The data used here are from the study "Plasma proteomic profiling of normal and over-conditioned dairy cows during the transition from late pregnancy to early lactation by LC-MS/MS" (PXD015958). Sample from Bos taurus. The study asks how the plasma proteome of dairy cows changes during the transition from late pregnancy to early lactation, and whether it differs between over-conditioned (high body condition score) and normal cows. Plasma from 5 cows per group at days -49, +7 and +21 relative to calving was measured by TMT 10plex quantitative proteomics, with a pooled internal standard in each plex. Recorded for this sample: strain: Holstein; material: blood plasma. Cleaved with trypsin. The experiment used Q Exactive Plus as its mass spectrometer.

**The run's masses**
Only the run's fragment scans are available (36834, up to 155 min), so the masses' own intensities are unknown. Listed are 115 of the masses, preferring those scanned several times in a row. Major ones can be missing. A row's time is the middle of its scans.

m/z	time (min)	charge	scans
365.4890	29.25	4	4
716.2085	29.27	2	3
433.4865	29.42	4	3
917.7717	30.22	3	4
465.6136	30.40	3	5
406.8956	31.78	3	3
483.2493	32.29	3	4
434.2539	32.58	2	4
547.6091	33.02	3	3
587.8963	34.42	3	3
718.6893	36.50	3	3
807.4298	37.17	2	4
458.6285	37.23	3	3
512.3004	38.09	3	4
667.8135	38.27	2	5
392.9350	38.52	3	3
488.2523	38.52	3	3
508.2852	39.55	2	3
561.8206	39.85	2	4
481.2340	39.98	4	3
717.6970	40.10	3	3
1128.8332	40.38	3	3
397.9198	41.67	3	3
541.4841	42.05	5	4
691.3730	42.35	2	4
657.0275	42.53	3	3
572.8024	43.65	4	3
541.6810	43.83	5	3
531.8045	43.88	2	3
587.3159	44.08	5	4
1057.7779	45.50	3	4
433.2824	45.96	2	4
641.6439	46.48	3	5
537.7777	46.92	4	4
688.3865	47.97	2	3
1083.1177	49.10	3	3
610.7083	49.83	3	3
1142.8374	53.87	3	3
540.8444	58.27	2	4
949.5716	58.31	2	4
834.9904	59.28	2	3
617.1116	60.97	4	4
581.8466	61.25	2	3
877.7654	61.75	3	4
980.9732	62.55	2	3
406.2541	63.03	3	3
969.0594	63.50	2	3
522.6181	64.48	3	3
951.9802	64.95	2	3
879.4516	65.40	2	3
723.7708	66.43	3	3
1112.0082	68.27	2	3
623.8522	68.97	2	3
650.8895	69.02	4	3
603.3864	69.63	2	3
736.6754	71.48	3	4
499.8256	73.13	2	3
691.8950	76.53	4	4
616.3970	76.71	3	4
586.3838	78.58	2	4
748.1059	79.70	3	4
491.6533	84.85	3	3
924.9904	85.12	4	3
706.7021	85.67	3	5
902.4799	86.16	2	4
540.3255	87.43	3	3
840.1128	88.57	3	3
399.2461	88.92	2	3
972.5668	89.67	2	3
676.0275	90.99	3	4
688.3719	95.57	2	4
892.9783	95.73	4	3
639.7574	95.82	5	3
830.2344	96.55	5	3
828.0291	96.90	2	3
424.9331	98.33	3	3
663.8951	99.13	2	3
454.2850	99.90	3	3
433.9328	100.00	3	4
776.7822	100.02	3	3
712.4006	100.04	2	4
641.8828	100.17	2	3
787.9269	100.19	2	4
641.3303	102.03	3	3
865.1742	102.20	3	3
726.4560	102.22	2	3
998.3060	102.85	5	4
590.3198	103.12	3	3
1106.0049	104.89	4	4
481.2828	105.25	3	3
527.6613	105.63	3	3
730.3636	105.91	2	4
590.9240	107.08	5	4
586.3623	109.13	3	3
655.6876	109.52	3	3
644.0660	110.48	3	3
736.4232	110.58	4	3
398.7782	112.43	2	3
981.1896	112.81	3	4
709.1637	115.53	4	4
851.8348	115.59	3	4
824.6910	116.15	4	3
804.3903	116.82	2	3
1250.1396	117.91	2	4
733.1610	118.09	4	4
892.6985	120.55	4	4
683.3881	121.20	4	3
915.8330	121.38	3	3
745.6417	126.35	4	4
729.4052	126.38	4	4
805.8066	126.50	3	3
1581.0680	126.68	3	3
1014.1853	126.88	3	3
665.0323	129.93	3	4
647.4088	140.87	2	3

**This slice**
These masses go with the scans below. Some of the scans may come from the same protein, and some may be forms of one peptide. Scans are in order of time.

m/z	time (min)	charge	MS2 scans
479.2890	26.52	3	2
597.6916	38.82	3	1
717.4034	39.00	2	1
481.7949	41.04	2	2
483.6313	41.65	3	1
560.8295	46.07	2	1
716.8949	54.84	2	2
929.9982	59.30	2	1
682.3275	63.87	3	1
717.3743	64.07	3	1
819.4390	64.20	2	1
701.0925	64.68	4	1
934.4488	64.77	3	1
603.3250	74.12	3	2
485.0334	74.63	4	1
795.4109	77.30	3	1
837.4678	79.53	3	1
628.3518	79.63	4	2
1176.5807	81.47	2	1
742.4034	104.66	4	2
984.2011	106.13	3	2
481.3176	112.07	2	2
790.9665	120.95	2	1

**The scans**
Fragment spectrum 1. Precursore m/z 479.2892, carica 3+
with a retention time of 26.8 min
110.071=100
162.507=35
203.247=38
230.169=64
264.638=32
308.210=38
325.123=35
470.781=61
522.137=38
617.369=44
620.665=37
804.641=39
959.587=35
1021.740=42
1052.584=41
Proposed sequence: [+229.1629]-HK[+229.1629]SEIAHR
Confidence: uncertain
Peak assignments: 110.071 Imm-H, 230.169 tag ion, 470.781 b4^2, 1052.584 y7-NH3

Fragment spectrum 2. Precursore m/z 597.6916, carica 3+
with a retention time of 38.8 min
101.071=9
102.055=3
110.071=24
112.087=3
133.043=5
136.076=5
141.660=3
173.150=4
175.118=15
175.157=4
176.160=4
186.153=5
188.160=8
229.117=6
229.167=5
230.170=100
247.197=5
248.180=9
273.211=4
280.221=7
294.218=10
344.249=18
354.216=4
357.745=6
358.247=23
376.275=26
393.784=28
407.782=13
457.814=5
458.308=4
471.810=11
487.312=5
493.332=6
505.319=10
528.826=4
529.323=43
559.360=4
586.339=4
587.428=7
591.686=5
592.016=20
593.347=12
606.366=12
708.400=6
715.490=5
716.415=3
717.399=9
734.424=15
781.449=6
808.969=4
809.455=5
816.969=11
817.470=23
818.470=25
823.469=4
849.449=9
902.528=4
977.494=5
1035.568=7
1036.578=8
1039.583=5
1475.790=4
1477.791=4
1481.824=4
Proposed sequence: [+229.1629]-K[+229.1629]QVQDQTEK[+229.1629]
Confidence: secure
Peak assignments: 230.170 tag ion, 529.323 b5^2, 376.275 y1, 358.247 b2^2, 592.016 parent-NH3^3, 734.424 y4, 407.782 b3^2, 606.366 y3, 593.347 b6^2, 471.810 b4^2, 294.218 b1^2, 505.319 y2, 717.399 y4-NH3, 849.449 y5, 101.071 Imm-Q, 587.428 b1, 708.400 b8^2, 487.312 y2-H2O, 591.686 parent-H2O^3, 715.490 b2, 716.415 y4-H2O, 102.055 Imm-E

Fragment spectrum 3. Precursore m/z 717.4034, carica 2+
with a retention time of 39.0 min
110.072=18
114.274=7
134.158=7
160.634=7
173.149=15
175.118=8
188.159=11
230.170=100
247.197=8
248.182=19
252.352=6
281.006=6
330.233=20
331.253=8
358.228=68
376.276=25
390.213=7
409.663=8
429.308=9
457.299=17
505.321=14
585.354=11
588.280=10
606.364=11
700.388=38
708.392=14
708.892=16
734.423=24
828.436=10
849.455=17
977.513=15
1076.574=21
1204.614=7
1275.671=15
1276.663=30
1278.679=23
Relative to scan 2, the neutral mass is about 357.26 Da lighter. Shared peaks include that scan's y1, y2, y3, y4 and y5. Moved by the same mass: scan 2's b2 to 358.228 (b1 here).
Proposed sequence: [+229.1629]-QVQDQTEK[+229.1629]
Confidence: secure
Peak assignments: 230.170 tag ion, 358.228 b1, 700.388 b4, 376.276 y1, 734.423 y4, 1076.574 y7, 330.233 a1, 457.299 b2, 849.455 y5, 708.892 parent-NH3^2, 977.513 y6, 505.321 y2, 708.392 parent-H2O^2, 606.364 y3, 585.354 b3, 828.436 b5, 429.308 a2

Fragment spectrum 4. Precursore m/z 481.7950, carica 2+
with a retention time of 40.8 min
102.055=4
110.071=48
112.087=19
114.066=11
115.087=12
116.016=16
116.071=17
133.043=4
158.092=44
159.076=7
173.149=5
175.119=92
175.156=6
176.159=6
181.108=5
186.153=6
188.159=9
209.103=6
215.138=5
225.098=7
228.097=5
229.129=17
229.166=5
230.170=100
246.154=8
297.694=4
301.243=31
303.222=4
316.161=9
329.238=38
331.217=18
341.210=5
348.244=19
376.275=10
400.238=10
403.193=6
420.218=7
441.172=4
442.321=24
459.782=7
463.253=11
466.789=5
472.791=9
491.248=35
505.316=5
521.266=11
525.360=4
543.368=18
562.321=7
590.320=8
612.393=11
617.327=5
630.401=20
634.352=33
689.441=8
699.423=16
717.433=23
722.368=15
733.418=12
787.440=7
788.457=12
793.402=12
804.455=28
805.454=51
Proposed sequence: [+229.1629]-VLTSSAR
Confidence: secure
Peak assignments: 230.170 tag ion, 175.119 y1, 158.092 y1-NH3, 329.238 b1, 634.352 y6, 301.243 a1, 442.321 b2, 717.433 b5, 630.401 b4, 112.087 Imm-R-NH3, 543.368 b3, 229.129 y2-NH3, 699.423 b5-H2O, 521.266 y5, 612.393 b4-H2O, 316.161 y3-NH3, 472.791 parent-H2O^2, 246.154 y2, 689.441 a5, 420.218 y4, 159.076 int. SA, 403.193 y4-NH3, 617.327 y6-NH3, 215.138 int. LT, 525.360 b3-H2O

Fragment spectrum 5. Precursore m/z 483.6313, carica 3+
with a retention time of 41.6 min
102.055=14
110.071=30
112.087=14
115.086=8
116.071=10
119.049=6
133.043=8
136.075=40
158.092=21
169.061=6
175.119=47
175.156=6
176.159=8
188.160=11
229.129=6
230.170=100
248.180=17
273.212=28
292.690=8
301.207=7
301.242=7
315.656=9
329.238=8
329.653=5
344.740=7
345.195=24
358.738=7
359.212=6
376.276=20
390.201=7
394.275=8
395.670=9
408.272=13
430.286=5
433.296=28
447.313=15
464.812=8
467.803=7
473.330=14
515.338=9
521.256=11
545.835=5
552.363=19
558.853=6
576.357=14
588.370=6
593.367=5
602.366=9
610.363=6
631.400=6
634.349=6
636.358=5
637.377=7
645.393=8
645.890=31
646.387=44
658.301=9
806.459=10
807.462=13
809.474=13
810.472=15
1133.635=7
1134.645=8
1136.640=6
Proposed sequence: [+229.1629]-EK[+229.1629]VLTSSAR
Confidence: secure
Peak assignments: 230.170 tag ion, 175.119 y1, 158.092 y1-NH3, 112.087 Imm-R-NH3, 102.055 Imm-E, 408.272 b3^2, 515.338 b5^2, 602.366 b7^2, 464.812 b4^2, 358.738 b2^2, 359.212 b1, 634.349 y6, 229.129 y2-NH3, 558.853 b6^2, 593.367 b7-H2O^2

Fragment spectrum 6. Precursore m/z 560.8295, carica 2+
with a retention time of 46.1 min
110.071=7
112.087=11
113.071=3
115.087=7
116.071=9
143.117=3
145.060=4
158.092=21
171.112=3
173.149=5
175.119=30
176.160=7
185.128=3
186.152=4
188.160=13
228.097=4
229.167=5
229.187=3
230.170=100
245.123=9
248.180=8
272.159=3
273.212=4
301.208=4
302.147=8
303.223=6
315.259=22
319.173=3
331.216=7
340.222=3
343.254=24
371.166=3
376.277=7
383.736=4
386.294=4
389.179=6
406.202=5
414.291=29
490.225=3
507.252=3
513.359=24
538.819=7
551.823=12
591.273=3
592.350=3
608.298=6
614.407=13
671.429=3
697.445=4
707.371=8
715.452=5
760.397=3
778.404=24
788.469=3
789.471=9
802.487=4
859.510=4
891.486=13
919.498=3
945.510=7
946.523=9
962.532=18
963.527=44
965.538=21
Proposed sequence: [+229.1629]-LAVTTSGSR
Confidence: secure
Peak assignments: 230.170 tag ion, 175.119 y1, 414.291 b2, 343.254 b1, 778.404 y8, 513.359 b3, 315.259 a1, 158.092 y1-NH3, 614.407 b4, 551.823 parent-H2O^2, 112.087 Imm-R-NH3, 245.123 y2-NH3, 707.371 y7, 302.147 y3-NH3, 608.298 y6, 389.179 y4-NH3, 715.452 b5, 406.202 y4, 697.445 b5-H2O, 145.060 int. SG, 859.510 b7, 386.294 a2, 802.487 b6, 507.252 y5, 143.117 int. AV-CO, 319.173 y3, 490.225 y5-NH3, 760.397 y8-H2O, 171.112 int. AV, 591.273 y6-NH3, 272.159 int. AVT

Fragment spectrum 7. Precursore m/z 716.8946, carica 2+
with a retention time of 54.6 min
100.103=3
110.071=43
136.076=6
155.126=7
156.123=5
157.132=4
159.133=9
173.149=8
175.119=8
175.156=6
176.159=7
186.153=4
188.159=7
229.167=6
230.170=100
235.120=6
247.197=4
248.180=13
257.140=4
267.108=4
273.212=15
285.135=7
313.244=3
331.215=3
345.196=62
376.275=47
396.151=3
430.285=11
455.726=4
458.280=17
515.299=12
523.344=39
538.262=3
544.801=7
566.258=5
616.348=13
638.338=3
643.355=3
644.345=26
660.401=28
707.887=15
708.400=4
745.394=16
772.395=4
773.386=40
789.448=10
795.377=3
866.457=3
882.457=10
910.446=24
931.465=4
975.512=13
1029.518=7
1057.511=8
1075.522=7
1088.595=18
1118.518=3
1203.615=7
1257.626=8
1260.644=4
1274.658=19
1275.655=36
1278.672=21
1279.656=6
Proposed sequence: [+229.1629]-DLGEEHFK[+229.1629]
Confidence: secure
Peak assignments: 230.170 tag ion, 345.196 b1, 376.275 y1, 110.071 Imm-H, 773.386 b5, 523.344 y2, 660.401 y3, 644.345 b4, 910.446 b6, 1088.595 y7, 458.280 b2, 745.394 a5, 707.887 parent-H2O^2, 616.348 a4, 975.512 y6, 515.299 b3, 430.285 a2, 789.448 y4, 1057.511 b7, 544.801 y7^2, 285.135 int. HF, 1029.518 a7, 455.726 b6^2, 267.108 int. EH, 257.140 int. HF-CO, 396.151 int. EEH

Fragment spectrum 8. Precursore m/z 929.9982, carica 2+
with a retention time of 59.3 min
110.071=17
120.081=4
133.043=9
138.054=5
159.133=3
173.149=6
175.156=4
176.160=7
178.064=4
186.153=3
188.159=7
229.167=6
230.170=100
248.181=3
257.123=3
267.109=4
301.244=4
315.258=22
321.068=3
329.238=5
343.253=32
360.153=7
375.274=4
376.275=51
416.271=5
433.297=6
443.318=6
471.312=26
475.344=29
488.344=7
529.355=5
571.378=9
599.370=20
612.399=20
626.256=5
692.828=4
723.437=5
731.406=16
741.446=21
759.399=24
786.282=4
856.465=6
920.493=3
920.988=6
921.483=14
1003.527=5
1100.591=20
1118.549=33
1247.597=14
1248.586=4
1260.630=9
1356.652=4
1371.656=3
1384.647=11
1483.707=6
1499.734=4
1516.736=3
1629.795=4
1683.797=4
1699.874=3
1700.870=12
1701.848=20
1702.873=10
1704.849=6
Proposed sequence: [+229.1629]-LQQC[+57.0215]PFDEHVK[+229.1629]
Confidence: secure
Peak assignments: 230.170 tag ion, 376.275 y1, 1118.549 b7, 343.253 b1, 475.344 y2, 471.312 b2, 759.399 b4, 315.258 a1, 741.446 y4, 1100.591 y7, 612.399 y3, 599.370 b3, 110.071 Imm-H, 731.406 a4, 1247.597 b8, 921.483 parent-NH3^2, 1384.647 b9, 571.378 a3, 133.043 Imm-C(cam), 1260.630 y8, 360.153 int. PFD, 920.988 parent-H2O^2, 1483.707 b10, 443.318 a2, 1003.527 b6, 723.437 y4-H2O, 626.256 int. PFDEH, 1356.652 a9, 120.081 Imm-F, 267.109 int. EH, 692.828 b9^2, 257.123 int. QQ, 1516.736 y10, 1371.656 y9-NH3

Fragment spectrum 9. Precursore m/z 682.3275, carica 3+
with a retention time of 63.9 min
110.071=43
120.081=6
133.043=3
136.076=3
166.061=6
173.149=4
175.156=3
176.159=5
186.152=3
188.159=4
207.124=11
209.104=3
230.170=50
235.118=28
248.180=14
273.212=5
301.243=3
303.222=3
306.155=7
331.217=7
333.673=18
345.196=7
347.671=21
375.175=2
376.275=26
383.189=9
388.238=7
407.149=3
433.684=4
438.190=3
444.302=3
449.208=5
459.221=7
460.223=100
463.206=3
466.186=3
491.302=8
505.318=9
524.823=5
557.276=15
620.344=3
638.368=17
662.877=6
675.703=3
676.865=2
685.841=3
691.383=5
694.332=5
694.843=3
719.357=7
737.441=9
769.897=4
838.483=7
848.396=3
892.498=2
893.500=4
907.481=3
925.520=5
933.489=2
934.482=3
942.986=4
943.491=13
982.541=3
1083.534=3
Proposed sequence: [+229.1629]-DDQ[+0.9840]HAC[+57.0215]YSTVFDK[+229.1629]
Confidence: favoured
Next best: [+229.1629]-DDQHAC[+57.0215]YSTVFDK[+229.1629] picked at isotope +1 - outside chance
Peak assignments, taking the likeliest candidate: 460.223 b2, 230.170 tag ion, 110.071 Imm-H, 376.275 y1, 638.368 y3, 737.441 y4, 491.302 y2, 838.483 y5, 345.196 b1, 120.081 Imm-F, 925.520 y6, 133.043 Imm-C(cam), 136.076 Imm-Y

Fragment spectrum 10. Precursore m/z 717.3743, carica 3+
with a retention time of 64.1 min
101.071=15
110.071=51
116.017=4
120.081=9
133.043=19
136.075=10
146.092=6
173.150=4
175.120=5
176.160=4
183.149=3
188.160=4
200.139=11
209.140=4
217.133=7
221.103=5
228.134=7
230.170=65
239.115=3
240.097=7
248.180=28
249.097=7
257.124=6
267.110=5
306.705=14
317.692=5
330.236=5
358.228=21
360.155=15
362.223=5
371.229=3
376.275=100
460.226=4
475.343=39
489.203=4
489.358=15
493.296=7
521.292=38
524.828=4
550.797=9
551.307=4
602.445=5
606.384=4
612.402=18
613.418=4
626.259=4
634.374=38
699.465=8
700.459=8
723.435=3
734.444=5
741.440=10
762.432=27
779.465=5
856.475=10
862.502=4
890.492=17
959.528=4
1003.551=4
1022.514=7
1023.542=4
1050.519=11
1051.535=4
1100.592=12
Compared with scan 8, the neutral mass is about 291.12 Da heavier. The peaks in common include that scan's y1, y2, y3, y4 and y7. Moved by the same mass: scan 8's b1 to 634.374 (b3 here), b2 to 762.432 (b4 here), b3 to 890.492 (b5 here), b4 to 1050.519 (b6 here).
Proposed sequence: [+229.1629]-QYLQQC[+57.0215]PFDEHVK[+229.1629]
Confidence: secure
Peak assignments: 376.275 y1, 230.170 tag ion, 110.071 Imm-H, 475.343 y2, 634.374 b3, 521.292 b2, 762.432 b4, 358.228 b1, 133.043 Imm-C(cam), 612.402 y3, 890.492 b5, 101.071 Imm-Q, 360.155 int. PFD, 306.705 y3^2, 1100.592 y7, 1050.519 b6, 136.075 Imm-Y, 856.475 y5, 741.440 y4, 120.081 Imm-F, 550.797 y7^2, 249.097 int. EH-H2O, 493.296 a2, 257.124 int. QQ, 267.110 int. EH, 330.236 a1, 362.223 y4-H2O^2, 606.384 a3, 626.259 int. PFDEH, 862.502 a5, 371.229 y4^2, 723.435 y4-H2O, 239.115 int. EH-CO

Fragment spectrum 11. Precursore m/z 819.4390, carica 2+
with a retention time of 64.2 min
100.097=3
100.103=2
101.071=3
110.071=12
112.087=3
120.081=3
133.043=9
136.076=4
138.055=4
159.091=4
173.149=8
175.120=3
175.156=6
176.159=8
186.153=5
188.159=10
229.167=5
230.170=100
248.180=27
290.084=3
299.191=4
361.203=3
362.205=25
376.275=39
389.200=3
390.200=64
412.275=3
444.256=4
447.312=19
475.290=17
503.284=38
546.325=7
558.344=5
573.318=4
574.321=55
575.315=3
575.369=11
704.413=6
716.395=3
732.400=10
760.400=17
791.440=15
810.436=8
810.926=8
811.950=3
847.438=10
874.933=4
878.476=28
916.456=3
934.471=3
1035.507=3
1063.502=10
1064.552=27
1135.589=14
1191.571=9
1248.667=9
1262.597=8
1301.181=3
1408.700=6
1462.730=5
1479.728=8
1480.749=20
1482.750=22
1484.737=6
Proposed sequence: [+229.1629]-C[+57.0215]LAWSSEQAK[+229.1629]
Confidence: secure
Peak assignments: 230.170 tag ion, 390.200 b1, 574.321 b3, 376.275 y1, 503.284 b2, 878.476 y6, 1064.552 y7, 362.205 a1, 447.312 y2, 760.400 b4, 475.290 a2, 791.440 y5, 1135.589 y8, 575.369 y3, 732.400 a4, 847.438 b5, 1063.502 b7, 1191.571 b8, 133.043 Imm-C(cam), 1248.667 y9, 810.926 parent-NH3^2, 1262.597 b9, 810.436 parent-H2O^2, 546.325 a3, 704.413 y4, 558.344 y3-NH3, 159.091 Imm-W, 1035.507 a7, 101.071 Imm-Q, 916.456 b6-H2O, 934.471 b6

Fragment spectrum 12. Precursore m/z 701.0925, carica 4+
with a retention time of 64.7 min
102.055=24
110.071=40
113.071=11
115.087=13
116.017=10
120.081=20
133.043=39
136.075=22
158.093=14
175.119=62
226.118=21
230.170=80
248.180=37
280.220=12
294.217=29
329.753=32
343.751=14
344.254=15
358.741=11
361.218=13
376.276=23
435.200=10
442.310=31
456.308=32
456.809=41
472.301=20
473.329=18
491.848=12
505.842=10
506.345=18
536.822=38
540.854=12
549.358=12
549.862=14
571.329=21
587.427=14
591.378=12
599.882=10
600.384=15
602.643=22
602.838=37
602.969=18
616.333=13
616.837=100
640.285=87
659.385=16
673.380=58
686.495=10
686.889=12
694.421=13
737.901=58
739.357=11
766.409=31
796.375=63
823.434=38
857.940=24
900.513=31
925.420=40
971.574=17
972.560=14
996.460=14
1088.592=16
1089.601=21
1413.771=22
Proposed sequence: [+229.1629]-EK[+229.1629]LNEC[+57.0215]LEGNC[+57.0215]AEGVGMNYR
Confidence: probable
Next best: [+229.1629]-K[+229.1629]ELNEC[+57.0215]LEGNC[+57.0215]AEGVGMNYR - outside chance
Peak assignments, taking the likeliest candidate: 616.837 b6^2, 640.285 y5, 230.170 tag ion, 796.375 y7, 175.119 y1, 737.901 b8^2, 673.380 b7^2, 925.420 y8, 133.043 Imm-C(cam), 823.434 b10^2, 536.822 b5^2, 766.409 b9^2, 102.055 Imm-E, 136.075 Imm-Y, 472.301 b4^2, 996.460 y9, 158.093 y1-NH3, 739.357 y6, 358.741 b2^2, 435.200 y3-NH3

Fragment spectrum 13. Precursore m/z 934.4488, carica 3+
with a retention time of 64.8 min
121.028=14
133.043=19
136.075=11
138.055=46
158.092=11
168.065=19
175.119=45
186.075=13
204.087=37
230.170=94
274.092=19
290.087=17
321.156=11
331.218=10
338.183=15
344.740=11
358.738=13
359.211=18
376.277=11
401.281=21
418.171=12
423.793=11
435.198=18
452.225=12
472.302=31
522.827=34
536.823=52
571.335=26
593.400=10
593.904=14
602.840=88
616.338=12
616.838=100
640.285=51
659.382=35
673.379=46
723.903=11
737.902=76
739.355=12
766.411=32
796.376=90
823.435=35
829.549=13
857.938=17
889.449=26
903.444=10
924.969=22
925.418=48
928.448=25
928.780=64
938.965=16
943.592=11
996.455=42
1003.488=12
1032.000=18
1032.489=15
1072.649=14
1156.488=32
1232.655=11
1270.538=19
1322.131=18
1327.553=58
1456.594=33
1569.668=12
The same neutral mass as scan 12, at another charge and at about the same time. Recurring here: that scan's b9^2, b10^2, y1, y5, y6, y7, y8 and y9.
Proposed sequence: [+229.1629]-EK[+229.1629]LNEC[+57.0215]LEGNC[+57.0215]AEGVGMNYR
Confidence: secure
Peak assignments: 616.838 b6^2, 230.170 tag ion, 796.376 y7, 737.902 b8^2, 928.780 parent-NH3^3, 1327.553 y12, 536.823 b5^2, 640.285 y5, 925.418 y8, 673.379 b7^2, 175.119 y1, 996.455 y9, 823.435 b10^2, 1456.594 y13, 1156.488 y10, 766.411 b9^2, 472.302 b4^2, 928.448 parent-H2O^3, 133.043 Imm-C(cam), 1270.538 y11, 435.198 y3-NH3, 359.211 b1, 1032.000 b14^2, 938.965 b12^2, 338.183 y2, 1072.649 b5, 829.549 b3, 358.738 b2^2, 452.225 y3, 1003.488 b13^2, 1569.668 y14, 739.355 y6, 321.156 y2-NH3, 158.092 y1-NH3, 136.075 Imm-Y, 943.592 b4, 331.218 a1, 903.444 b11^2

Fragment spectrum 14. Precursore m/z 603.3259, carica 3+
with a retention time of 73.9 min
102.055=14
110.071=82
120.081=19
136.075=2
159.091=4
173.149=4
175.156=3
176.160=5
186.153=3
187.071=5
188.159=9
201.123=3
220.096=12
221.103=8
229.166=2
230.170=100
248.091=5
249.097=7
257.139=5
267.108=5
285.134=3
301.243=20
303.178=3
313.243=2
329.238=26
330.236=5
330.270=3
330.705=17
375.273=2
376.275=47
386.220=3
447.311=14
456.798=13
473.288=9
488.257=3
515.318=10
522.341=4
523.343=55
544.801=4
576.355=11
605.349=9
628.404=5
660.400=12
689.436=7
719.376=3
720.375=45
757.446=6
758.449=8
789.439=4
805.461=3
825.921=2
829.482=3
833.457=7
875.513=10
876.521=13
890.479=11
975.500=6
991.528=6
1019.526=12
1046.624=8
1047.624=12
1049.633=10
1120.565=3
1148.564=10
Against scan 7, the neutral mass is about 375.18 Da heavier. The peaks in common include that scan's y1, y2, y3, y4, y6 and y7^2. Shifted by that mass: scan 7's b1 to 720.375 (b3 here), b2 to 833.457 (b4 here), b3 to 890.479 (b5 here), b4 to 1019.526 (b6 here), b5 to 1148.564 (b7 here).
Proposed sequence: [+229.1629]-FK[+100.0160]DLGEEHFK[+229.1629]
Confidence: probable
Peak assignments: 230.170 tag ion, 110.071 Imm-H, 523.343 y2, 376.275 y1, 720.375 b3, 120.081 Imm-F, 330.705 y3^2, 102.055 Imm-E, 660.400 y3, 1019.526 b6, 890.479 b5, 1148.564 b7, 605.349 b2, 249.097 int. EH-H2O, 833.457 b4, 991.528 a6, 975.500 y6, 267.108 int. EH, 187.071 int. GE, 257.139 int. HF-CO, 789.439 y4, 544.801 y7^2, 1120.565 a7, 488.257 y6^2, 285.134 int. HF, 805.461 a4, 303.178 b2^2, 386.220 y4-H2O^2

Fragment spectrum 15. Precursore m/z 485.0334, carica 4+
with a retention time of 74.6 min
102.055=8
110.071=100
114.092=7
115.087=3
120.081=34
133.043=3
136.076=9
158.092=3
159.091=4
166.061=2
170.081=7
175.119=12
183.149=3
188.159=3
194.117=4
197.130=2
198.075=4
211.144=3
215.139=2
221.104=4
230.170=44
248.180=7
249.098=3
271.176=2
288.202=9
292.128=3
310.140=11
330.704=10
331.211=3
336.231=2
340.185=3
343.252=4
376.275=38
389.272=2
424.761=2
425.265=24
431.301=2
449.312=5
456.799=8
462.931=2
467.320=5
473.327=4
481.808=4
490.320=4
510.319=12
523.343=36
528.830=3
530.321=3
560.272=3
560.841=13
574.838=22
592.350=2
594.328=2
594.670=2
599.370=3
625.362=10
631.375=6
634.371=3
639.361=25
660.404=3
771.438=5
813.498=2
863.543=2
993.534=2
Relative to scan 14, this peptide measures about 129.15 Da heavier. The peaks in common include scan 14's y1, y2, y3 and y3^2.
Proposed sequence: [+229.1629]-FK[+229.1629]DLGEEHFK[+229.1629]
Confidence: secure
Peak assignments: 110.071 Imm-H, 230.170 tag ion, 376.275 y1, 523.343 y2, 120.081 Imm-F, 639.361 b7^2, 425.265 b3^2, 574.838 b6^2, 510.319 b5^2, 330.704 y3^2, 102.055 Imm-E, 771.438 y4-H2O, 481.808 b4^2, 660.404 y3

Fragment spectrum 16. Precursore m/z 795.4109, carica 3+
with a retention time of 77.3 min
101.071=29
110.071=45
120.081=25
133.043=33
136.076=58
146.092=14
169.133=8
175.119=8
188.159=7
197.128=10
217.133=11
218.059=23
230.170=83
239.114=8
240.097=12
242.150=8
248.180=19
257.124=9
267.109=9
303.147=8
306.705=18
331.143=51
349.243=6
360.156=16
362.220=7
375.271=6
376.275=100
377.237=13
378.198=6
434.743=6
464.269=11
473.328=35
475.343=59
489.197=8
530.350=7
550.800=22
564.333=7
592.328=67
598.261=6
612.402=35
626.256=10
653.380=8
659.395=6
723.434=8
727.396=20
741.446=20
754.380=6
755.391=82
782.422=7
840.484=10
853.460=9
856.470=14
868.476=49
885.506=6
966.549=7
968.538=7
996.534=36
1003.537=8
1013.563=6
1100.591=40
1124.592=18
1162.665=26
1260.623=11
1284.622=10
Compared with scan 10, this peptide measures about 234.11 Da heavier. Shared peaks include scan 10's y1, y2, y3, y3^2, y4, y5, y7 and y7^2. Moved by the same mass: that scan's b1 to 592.328 (b3 here), b2 to 755.391 (b4 here), b3 to 868.476 (b5 here), b4 to 996.534 (b6 here), b5 to 1124.592 (b7 here).
Proposed sequence: [+229.1629]-FSQYLQQC[+57.0215]PFDEHVK[+229.1629]
Confidence: secure
Peak assignments: 376.275 y1, 230.170 tag ion, 755.391 b4, 592.328 b3, 475.343 y2, 136.076 Imm-Y, 868.476 b5, 110.071 Imm-H, 1100.591 y7, 996.534 b6, 612.402 y3, 133.043 Imm-C(cam), 101.071 Imm-Q, 120.081 Imm-F, 550.800 y7^2, 741.446 y4, 727.396 a4, 1124.592 b7, 306.705 y3^2, 360.156 int. PFD, 856.470 y5, 377.237 b1, 1260.623 y8, 464.269 b2, 626.256 int. PFDEH, 840.484 a5, 1284.622 b8, 267.109 int. EH, 257.124 int. QQ, 242.150 int. LQ, 723.434 y4-H2O, 1003.537 y6, 239.114 int. EH-CO, 489.197 int. PFDE, 968.538 a6, 564.333 a3, 362.220 y4-H2O^2, 349.243 a1

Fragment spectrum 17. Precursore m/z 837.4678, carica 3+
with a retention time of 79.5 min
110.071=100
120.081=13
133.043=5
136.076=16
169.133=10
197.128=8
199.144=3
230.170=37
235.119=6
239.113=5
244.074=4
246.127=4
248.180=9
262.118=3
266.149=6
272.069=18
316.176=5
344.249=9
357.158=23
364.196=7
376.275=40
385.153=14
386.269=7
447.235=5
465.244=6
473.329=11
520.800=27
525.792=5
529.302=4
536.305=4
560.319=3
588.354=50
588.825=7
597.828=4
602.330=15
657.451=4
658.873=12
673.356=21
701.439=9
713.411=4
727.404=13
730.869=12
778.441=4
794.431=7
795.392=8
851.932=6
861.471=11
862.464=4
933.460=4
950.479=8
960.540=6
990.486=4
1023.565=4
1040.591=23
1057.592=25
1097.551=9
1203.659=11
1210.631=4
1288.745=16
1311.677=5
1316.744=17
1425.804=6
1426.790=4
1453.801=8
Proposed sequence: [+229.1629]-RPIELSDYIHPVC[+57.0215]LPDK[+229.1629]
Confidence: secure
Peak assignments: 110.071 Imm-H, 588.354 y3, 376.275 y1, 230.170 tag ion, 520.800 b7^2, 1057.592 y7, 357.158 int. PVC[+57.0215], 1040.591 b7, 1316.744 b9, 1288.745 a9, 136.076 Imm-Y, 602.330 b8^2, 727.404 b10^2, 658.873 b9^2, 1203.659 b8, 861.471 y5, 169.133 int. PV-CO, 701.439 y4, 197.128 int. PV, 1453.801 b10, 588.825 y8-H2O^2, 386.269 b1, 960.540 y6, 1425.804 a10, 235.119 int. HP, 133.043 Imm-C(cam), 1023.565 b7-NH3, 529.302 y7^2, 597.828 y8^2

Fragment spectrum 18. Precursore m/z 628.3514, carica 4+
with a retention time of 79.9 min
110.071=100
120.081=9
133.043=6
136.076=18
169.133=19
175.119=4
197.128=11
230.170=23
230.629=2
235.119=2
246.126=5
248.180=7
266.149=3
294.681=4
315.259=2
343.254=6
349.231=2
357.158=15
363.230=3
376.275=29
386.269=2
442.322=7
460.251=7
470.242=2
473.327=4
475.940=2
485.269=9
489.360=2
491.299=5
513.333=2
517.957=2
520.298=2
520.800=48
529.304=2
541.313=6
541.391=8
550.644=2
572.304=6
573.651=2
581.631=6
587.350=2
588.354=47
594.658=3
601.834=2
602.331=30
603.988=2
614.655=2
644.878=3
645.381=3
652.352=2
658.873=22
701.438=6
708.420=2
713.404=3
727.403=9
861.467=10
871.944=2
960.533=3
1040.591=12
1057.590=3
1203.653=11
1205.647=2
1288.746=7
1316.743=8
Same neutral mass as scan 17, in a different charge state and at about the same time. Shared peaks include scan 17's b10^2, y1, y3, y4, y5, y6, y7 and y7^2.
Proposed sequence: [+229.1629]-RPIELSDYIHPVC[+57.0215]LPDK[+229.1629]
Confidence: secure
Peak assignments: 110.071 Imm-H, 520.800 b7^2, 588.354 y3, 602.331 b8^2, 376.275 y1, 230.170 tag ion, 658.873 b9^2, 169.133 int. PV-CO, 136.076 Imm-Y, 357.158 int. PVC[+57.0215], 1040.591 b7, 1203.653 b8, 197.128 int. PV, 861.467 y5, 727.403 b10^2, 485.269 b10^3, 1316.743 b9, 1288.746 a9, 133.043 Imm-C(cam), 701.438 y4, 491.299 y2, 294.681 y3^2, 1057.590 y7, 363.230 b4^2, 960.533 y6, 235.119 int. HP, 529.304 y7^2, 520.298 y7-H2O^2, 386.269 b1, 550.644 b12^3, 708.420 b4-NH3, 603.988 b13^3, 470.242 int. PVC[+57.0215]L

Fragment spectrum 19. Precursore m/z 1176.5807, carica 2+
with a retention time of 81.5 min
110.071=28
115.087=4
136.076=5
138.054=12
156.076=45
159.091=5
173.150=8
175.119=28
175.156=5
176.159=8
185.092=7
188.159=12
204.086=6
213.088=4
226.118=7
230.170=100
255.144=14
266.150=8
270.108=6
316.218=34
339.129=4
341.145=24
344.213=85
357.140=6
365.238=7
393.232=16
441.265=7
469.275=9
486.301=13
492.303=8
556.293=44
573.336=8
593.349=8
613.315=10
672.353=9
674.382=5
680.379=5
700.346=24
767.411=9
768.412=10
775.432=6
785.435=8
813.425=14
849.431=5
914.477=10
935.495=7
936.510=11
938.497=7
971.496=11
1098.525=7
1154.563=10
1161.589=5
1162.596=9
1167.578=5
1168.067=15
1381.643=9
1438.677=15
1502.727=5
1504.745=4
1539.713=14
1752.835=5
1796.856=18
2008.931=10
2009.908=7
Proposed sequence: [+229.1629]-NPDGSITGPWC[+57.0215]YTTSPTLR
Confidence: secure
Peak assignments: 230.170 tag ion, 344.213 b1, 556.293 b3, 316.218 a1, 175.119 y1, 700.346 b5, 1796.856 y16, 1168.067 parent-NH3^2, 1438.677 y12, 1539.713 y13, 813.425 b6, 486.301 y4, 971.496 b8, 2008.931 y18, 914.477 b7, 613.315 b4, 672.353 a5, 1381.643 y11, 469.275 y4-NH3, 573.336 y5, 785.435 a6, 1098.525 y9, 185.092 int. SP, 441.265 b2, 938.497 y8, 270.108 int. PDG, 357.140 int. PDGS, 775.432 y7, 1167.578 parent-H2O^2, 136.076 Imm-Y, 159.091 Imm-W, 674.382 y6, 213.088 int. PD

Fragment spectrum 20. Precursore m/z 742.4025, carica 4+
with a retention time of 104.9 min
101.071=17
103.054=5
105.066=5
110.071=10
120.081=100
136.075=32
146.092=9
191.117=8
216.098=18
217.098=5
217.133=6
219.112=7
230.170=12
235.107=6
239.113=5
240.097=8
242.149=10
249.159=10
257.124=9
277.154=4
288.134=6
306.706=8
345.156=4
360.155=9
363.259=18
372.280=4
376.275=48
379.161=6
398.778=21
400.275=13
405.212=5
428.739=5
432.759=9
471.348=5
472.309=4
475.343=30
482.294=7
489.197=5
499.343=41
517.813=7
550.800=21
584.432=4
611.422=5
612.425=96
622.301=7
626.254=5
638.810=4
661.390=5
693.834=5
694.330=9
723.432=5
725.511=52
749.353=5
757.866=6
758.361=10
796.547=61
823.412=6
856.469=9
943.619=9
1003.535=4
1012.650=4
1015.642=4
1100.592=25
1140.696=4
Proposed sequence: unidentified

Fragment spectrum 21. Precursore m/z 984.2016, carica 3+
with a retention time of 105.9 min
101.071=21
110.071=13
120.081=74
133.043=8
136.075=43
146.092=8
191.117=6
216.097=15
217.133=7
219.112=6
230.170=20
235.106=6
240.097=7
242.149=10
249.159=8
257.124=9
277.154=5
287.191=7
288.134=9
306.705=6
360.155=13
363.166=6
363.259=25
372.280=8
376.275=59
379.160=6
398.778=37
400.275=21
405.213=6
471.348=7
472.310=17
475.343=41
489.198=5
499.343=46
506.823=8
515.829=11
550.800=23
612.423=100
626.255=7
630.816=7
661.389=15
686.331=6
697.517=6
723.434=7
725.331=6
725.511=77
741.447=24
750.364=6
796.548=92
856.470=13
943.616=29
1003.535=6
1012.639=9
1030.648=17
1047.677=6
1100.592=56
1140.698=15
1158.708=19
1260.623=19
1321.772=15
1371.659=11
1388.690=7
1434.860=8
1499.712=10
Against scan 16, this peptide measures about 566.37 Da heavier. The peaks in common include that scan's y2, y3^2, y4, y5, y6, y7, y7^2 and y8. Shifted by that mass: scan 16's b1 to 943.616 (b7 here), b2 to 1030.648 (b8 here), b3 to 1158.708 (b9 here), b4 to 1321.772 (b10 here), b5 to 1434.860 (b11 here).
Proposed sequence: [+229.1629]-GLVLIAFSQYLQQC[+57.0215]PFDEHVK[+229.1629]
Confidence: secure
Peak assignments: 612.423 b4, 796.548 b6, 725.511 b5, 120.081 Imm-F, 376.275 y1, 1100.592 y7, 499.343 b3, 136.075 Imm-Y, 475.343 y2, 943.616 b7, 741.447 y4, 550.800 y7^2, 400.275 b2, 101.071 Imm-Q, 230.170 tag ion, 1158.708 b9, 1260.623 y8, 1030.648 b8, 216.097 int. SQ, 1321.772 b10, 1140.698 b9-H2O, 110.071 Imm-H, 360.155 int. PFD, 856.470 y5, 1371.659 y9-NH3, 242.149 int. LQ, 1499.712 y10-NH3, 257.124 int. QQ, 1012.639 b8-H2O, 1434.860 b11, 133.043 Imm-C(cam), 249.159 int. YL-CO, 372.280 a2, 626.255 int. PFDEH, 1388.690 y9, 630.816 y8^2, 723.434 y4-H2O, 471.348 a3, 287.191 b1, 219.112 int. AF, 686.331 y9-NH3^2, 306.705 y3^2, 379.160 int. SQY, 1003.535 y6, 750.364 y10-NH3^2, 363.166 int. FSQ, 235.106 int. FS, 697.517 a5, 405.213 int. QYL, 191.117 int. AF-CO, 489.198 int. PFDE, 277.154 int. YL

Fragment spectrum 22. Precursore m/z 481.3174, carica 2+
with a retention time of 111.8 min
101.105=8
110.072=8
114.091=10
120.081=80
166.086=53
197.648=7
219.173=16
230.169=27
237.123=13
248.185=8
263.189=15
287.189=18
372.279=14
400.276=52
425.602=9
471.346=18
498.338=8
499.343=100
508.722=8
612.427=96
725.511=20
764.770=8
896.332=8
Relative to scan 21, this peptide measures about 1988.96 Da lighter. The peaks in common include that scan's b1, b2, b3, b4 and b5.
Proposed sequence: [+229.1629]-GLVLIAF
Confidence: secure
Peak assignments: 499.343 b3, 612.427 b4, 120.081 Imm-F, 166.086 y1, 400.276 b2, 230.169 tag ion, 725.511 b5, 471.346 a3, 287.189 b1, 372.279 a2, 237.123 y2

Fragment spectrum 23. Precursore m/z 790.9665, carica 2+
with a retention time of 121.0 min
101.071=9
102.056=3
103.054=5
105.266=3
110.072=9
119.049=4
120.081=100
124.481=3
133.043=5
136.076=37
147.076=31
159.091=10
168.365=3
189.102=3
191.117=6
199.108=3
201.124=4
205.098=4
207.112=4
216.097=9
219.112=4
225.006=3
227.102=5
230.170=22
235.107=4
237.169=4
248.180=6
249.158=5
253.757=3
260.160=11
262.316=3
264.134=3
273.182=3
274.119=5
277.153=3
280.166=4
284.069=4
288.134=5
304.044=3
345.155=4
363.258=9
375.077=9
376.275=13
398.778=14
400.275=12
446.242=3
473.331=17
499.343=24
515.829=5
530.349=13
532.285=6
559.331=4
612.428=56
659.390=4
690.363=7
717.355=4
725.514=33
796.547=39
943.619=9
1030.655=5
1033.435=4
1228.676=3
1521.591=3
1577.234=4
Against scan 22, this peptide measures about 619.30 Da heavier. Shared peaks include scan 22's b2, b3, b4 and b5.
Proposed sequence: [+229.1629]-GLVLIAFSQYLQ
Confidence: secure
Peak assignments: 120.081 Imm-F, 612.428 b4, 796.547 b6, 136.076 Imm-Y, 725.514 b5, 147.076 y1, 499.343 b3, 230.170 tag ion, 400.275 b2, 260.160 y2, 101.071 Imm-Q, 943.619 b7, 216.097 int. SQ, 191.117 int. AF-CO, 249.158 int. YL-CO, 1030.655 b8, 235.107 int. FS, 219.112 int. AF, 207.112 int. FS-CO, 277.153 int. YL

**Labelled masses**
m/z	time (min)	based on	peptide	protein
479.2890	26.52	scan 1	[+229.1629]-HK[+229.1629]SEIAHR (uncertain)	ALB, if the peptide is right
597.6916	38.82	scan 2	[+229.1629]-K[+229.1629]QVQDQTEK[+229.1629]	F2
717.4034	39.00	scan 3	[+229.1629]-QVQDQTEK[+229.1629]	F2
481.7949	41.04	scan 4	[+229.1629]-VLTSSAR	a variant or close relative of ALB
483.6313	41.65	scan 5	[+229.1629]-EK[+229.1629]VLTSSAR	a variant or close relative of ALB
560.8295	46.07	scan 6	[+229.1629]-LAVTTSGSR	F2
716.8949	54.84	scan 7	[+229.1629]-DLGEEHFK[+229.1629]	ALB
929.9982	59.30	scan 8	[+229.1629]-LQQC[+57.0215]PFDEHVK[+229.1629]	ALB
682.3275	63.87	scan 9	[+229.1629]-DDQ[+0.9840]HAC[+57.0215]YSTVFDK[+229.1629] (uncertain)	a variant or close relative of ALB
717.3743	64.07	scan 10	[+229.1629]-QYLQQC[+57.0215]PFDEHVK[+229.1629]	ALB
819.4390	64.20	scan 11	[+229.1629]-C[+57.0215]LAWSSEQAK[+229.1629]	F2
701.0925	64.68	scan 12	[+229.1629]-EK[+229.1629]LNEC[+57.0215]LEGNC[+57.0215]AEGVGMNYR	F2
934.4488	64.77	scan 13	[+229.1629]-EK[+229.1629]LNEC[+57.0215]LEGNC[+57.0215]AEGVGMNYR	F2
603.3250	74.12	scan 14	[+229.1629]-FK[+100.0160]DLGEEHFK[+229.1629]	ALB
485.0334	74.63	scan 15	[+229.1629]-FK[+229.1629]DLGEEHFK[+229.1629]	ALB
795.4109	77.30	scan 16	[+229.1629]-FSQYLQQC[+57.0215]PFDEHVK[+229.1629]	ALB
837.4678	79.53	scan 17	[+229.1629]-RPIELSDYIHPVC[+57.0215]LPDK[+229.1629]	F2
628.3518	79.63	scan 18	[+229.1629]-RPIELSDYIHPVC[+57.0215]LPDK[+229.1629]	F2
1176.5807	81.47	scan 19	[+229.1629]-NPDGSITGPWC[+57.0215]YTTSPTLR	F2
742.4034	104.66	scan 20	unlabelled	-
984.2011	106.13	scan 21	[+229.1629]-GLVLIAFSQYLQQC[+57.0215]PFDEHVK[+229.1629]	ALB
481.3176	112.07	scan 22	[+229.1629]-GLVLIAF	ALB
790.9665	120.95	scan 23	[+229.1629]-GLVLIAFSQYLQ	ALB

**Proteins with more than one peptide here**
- Scans 2, 3, 6, 11, 12, 13, 17, 18 and 19: 7 peptides of Prothrombin (F2, P00735). These scans cover residues 99-118, 160-178, 226-244, 348-356 and 473-489 of its 625 residues.
- Scans 4, 5, 7, 8, 9, 10, 14, 15, 16, 21, 22 and 23: 11 peptides of Albumin (ALB, P02769) or of its close relatives. Scan 1 may belong here too.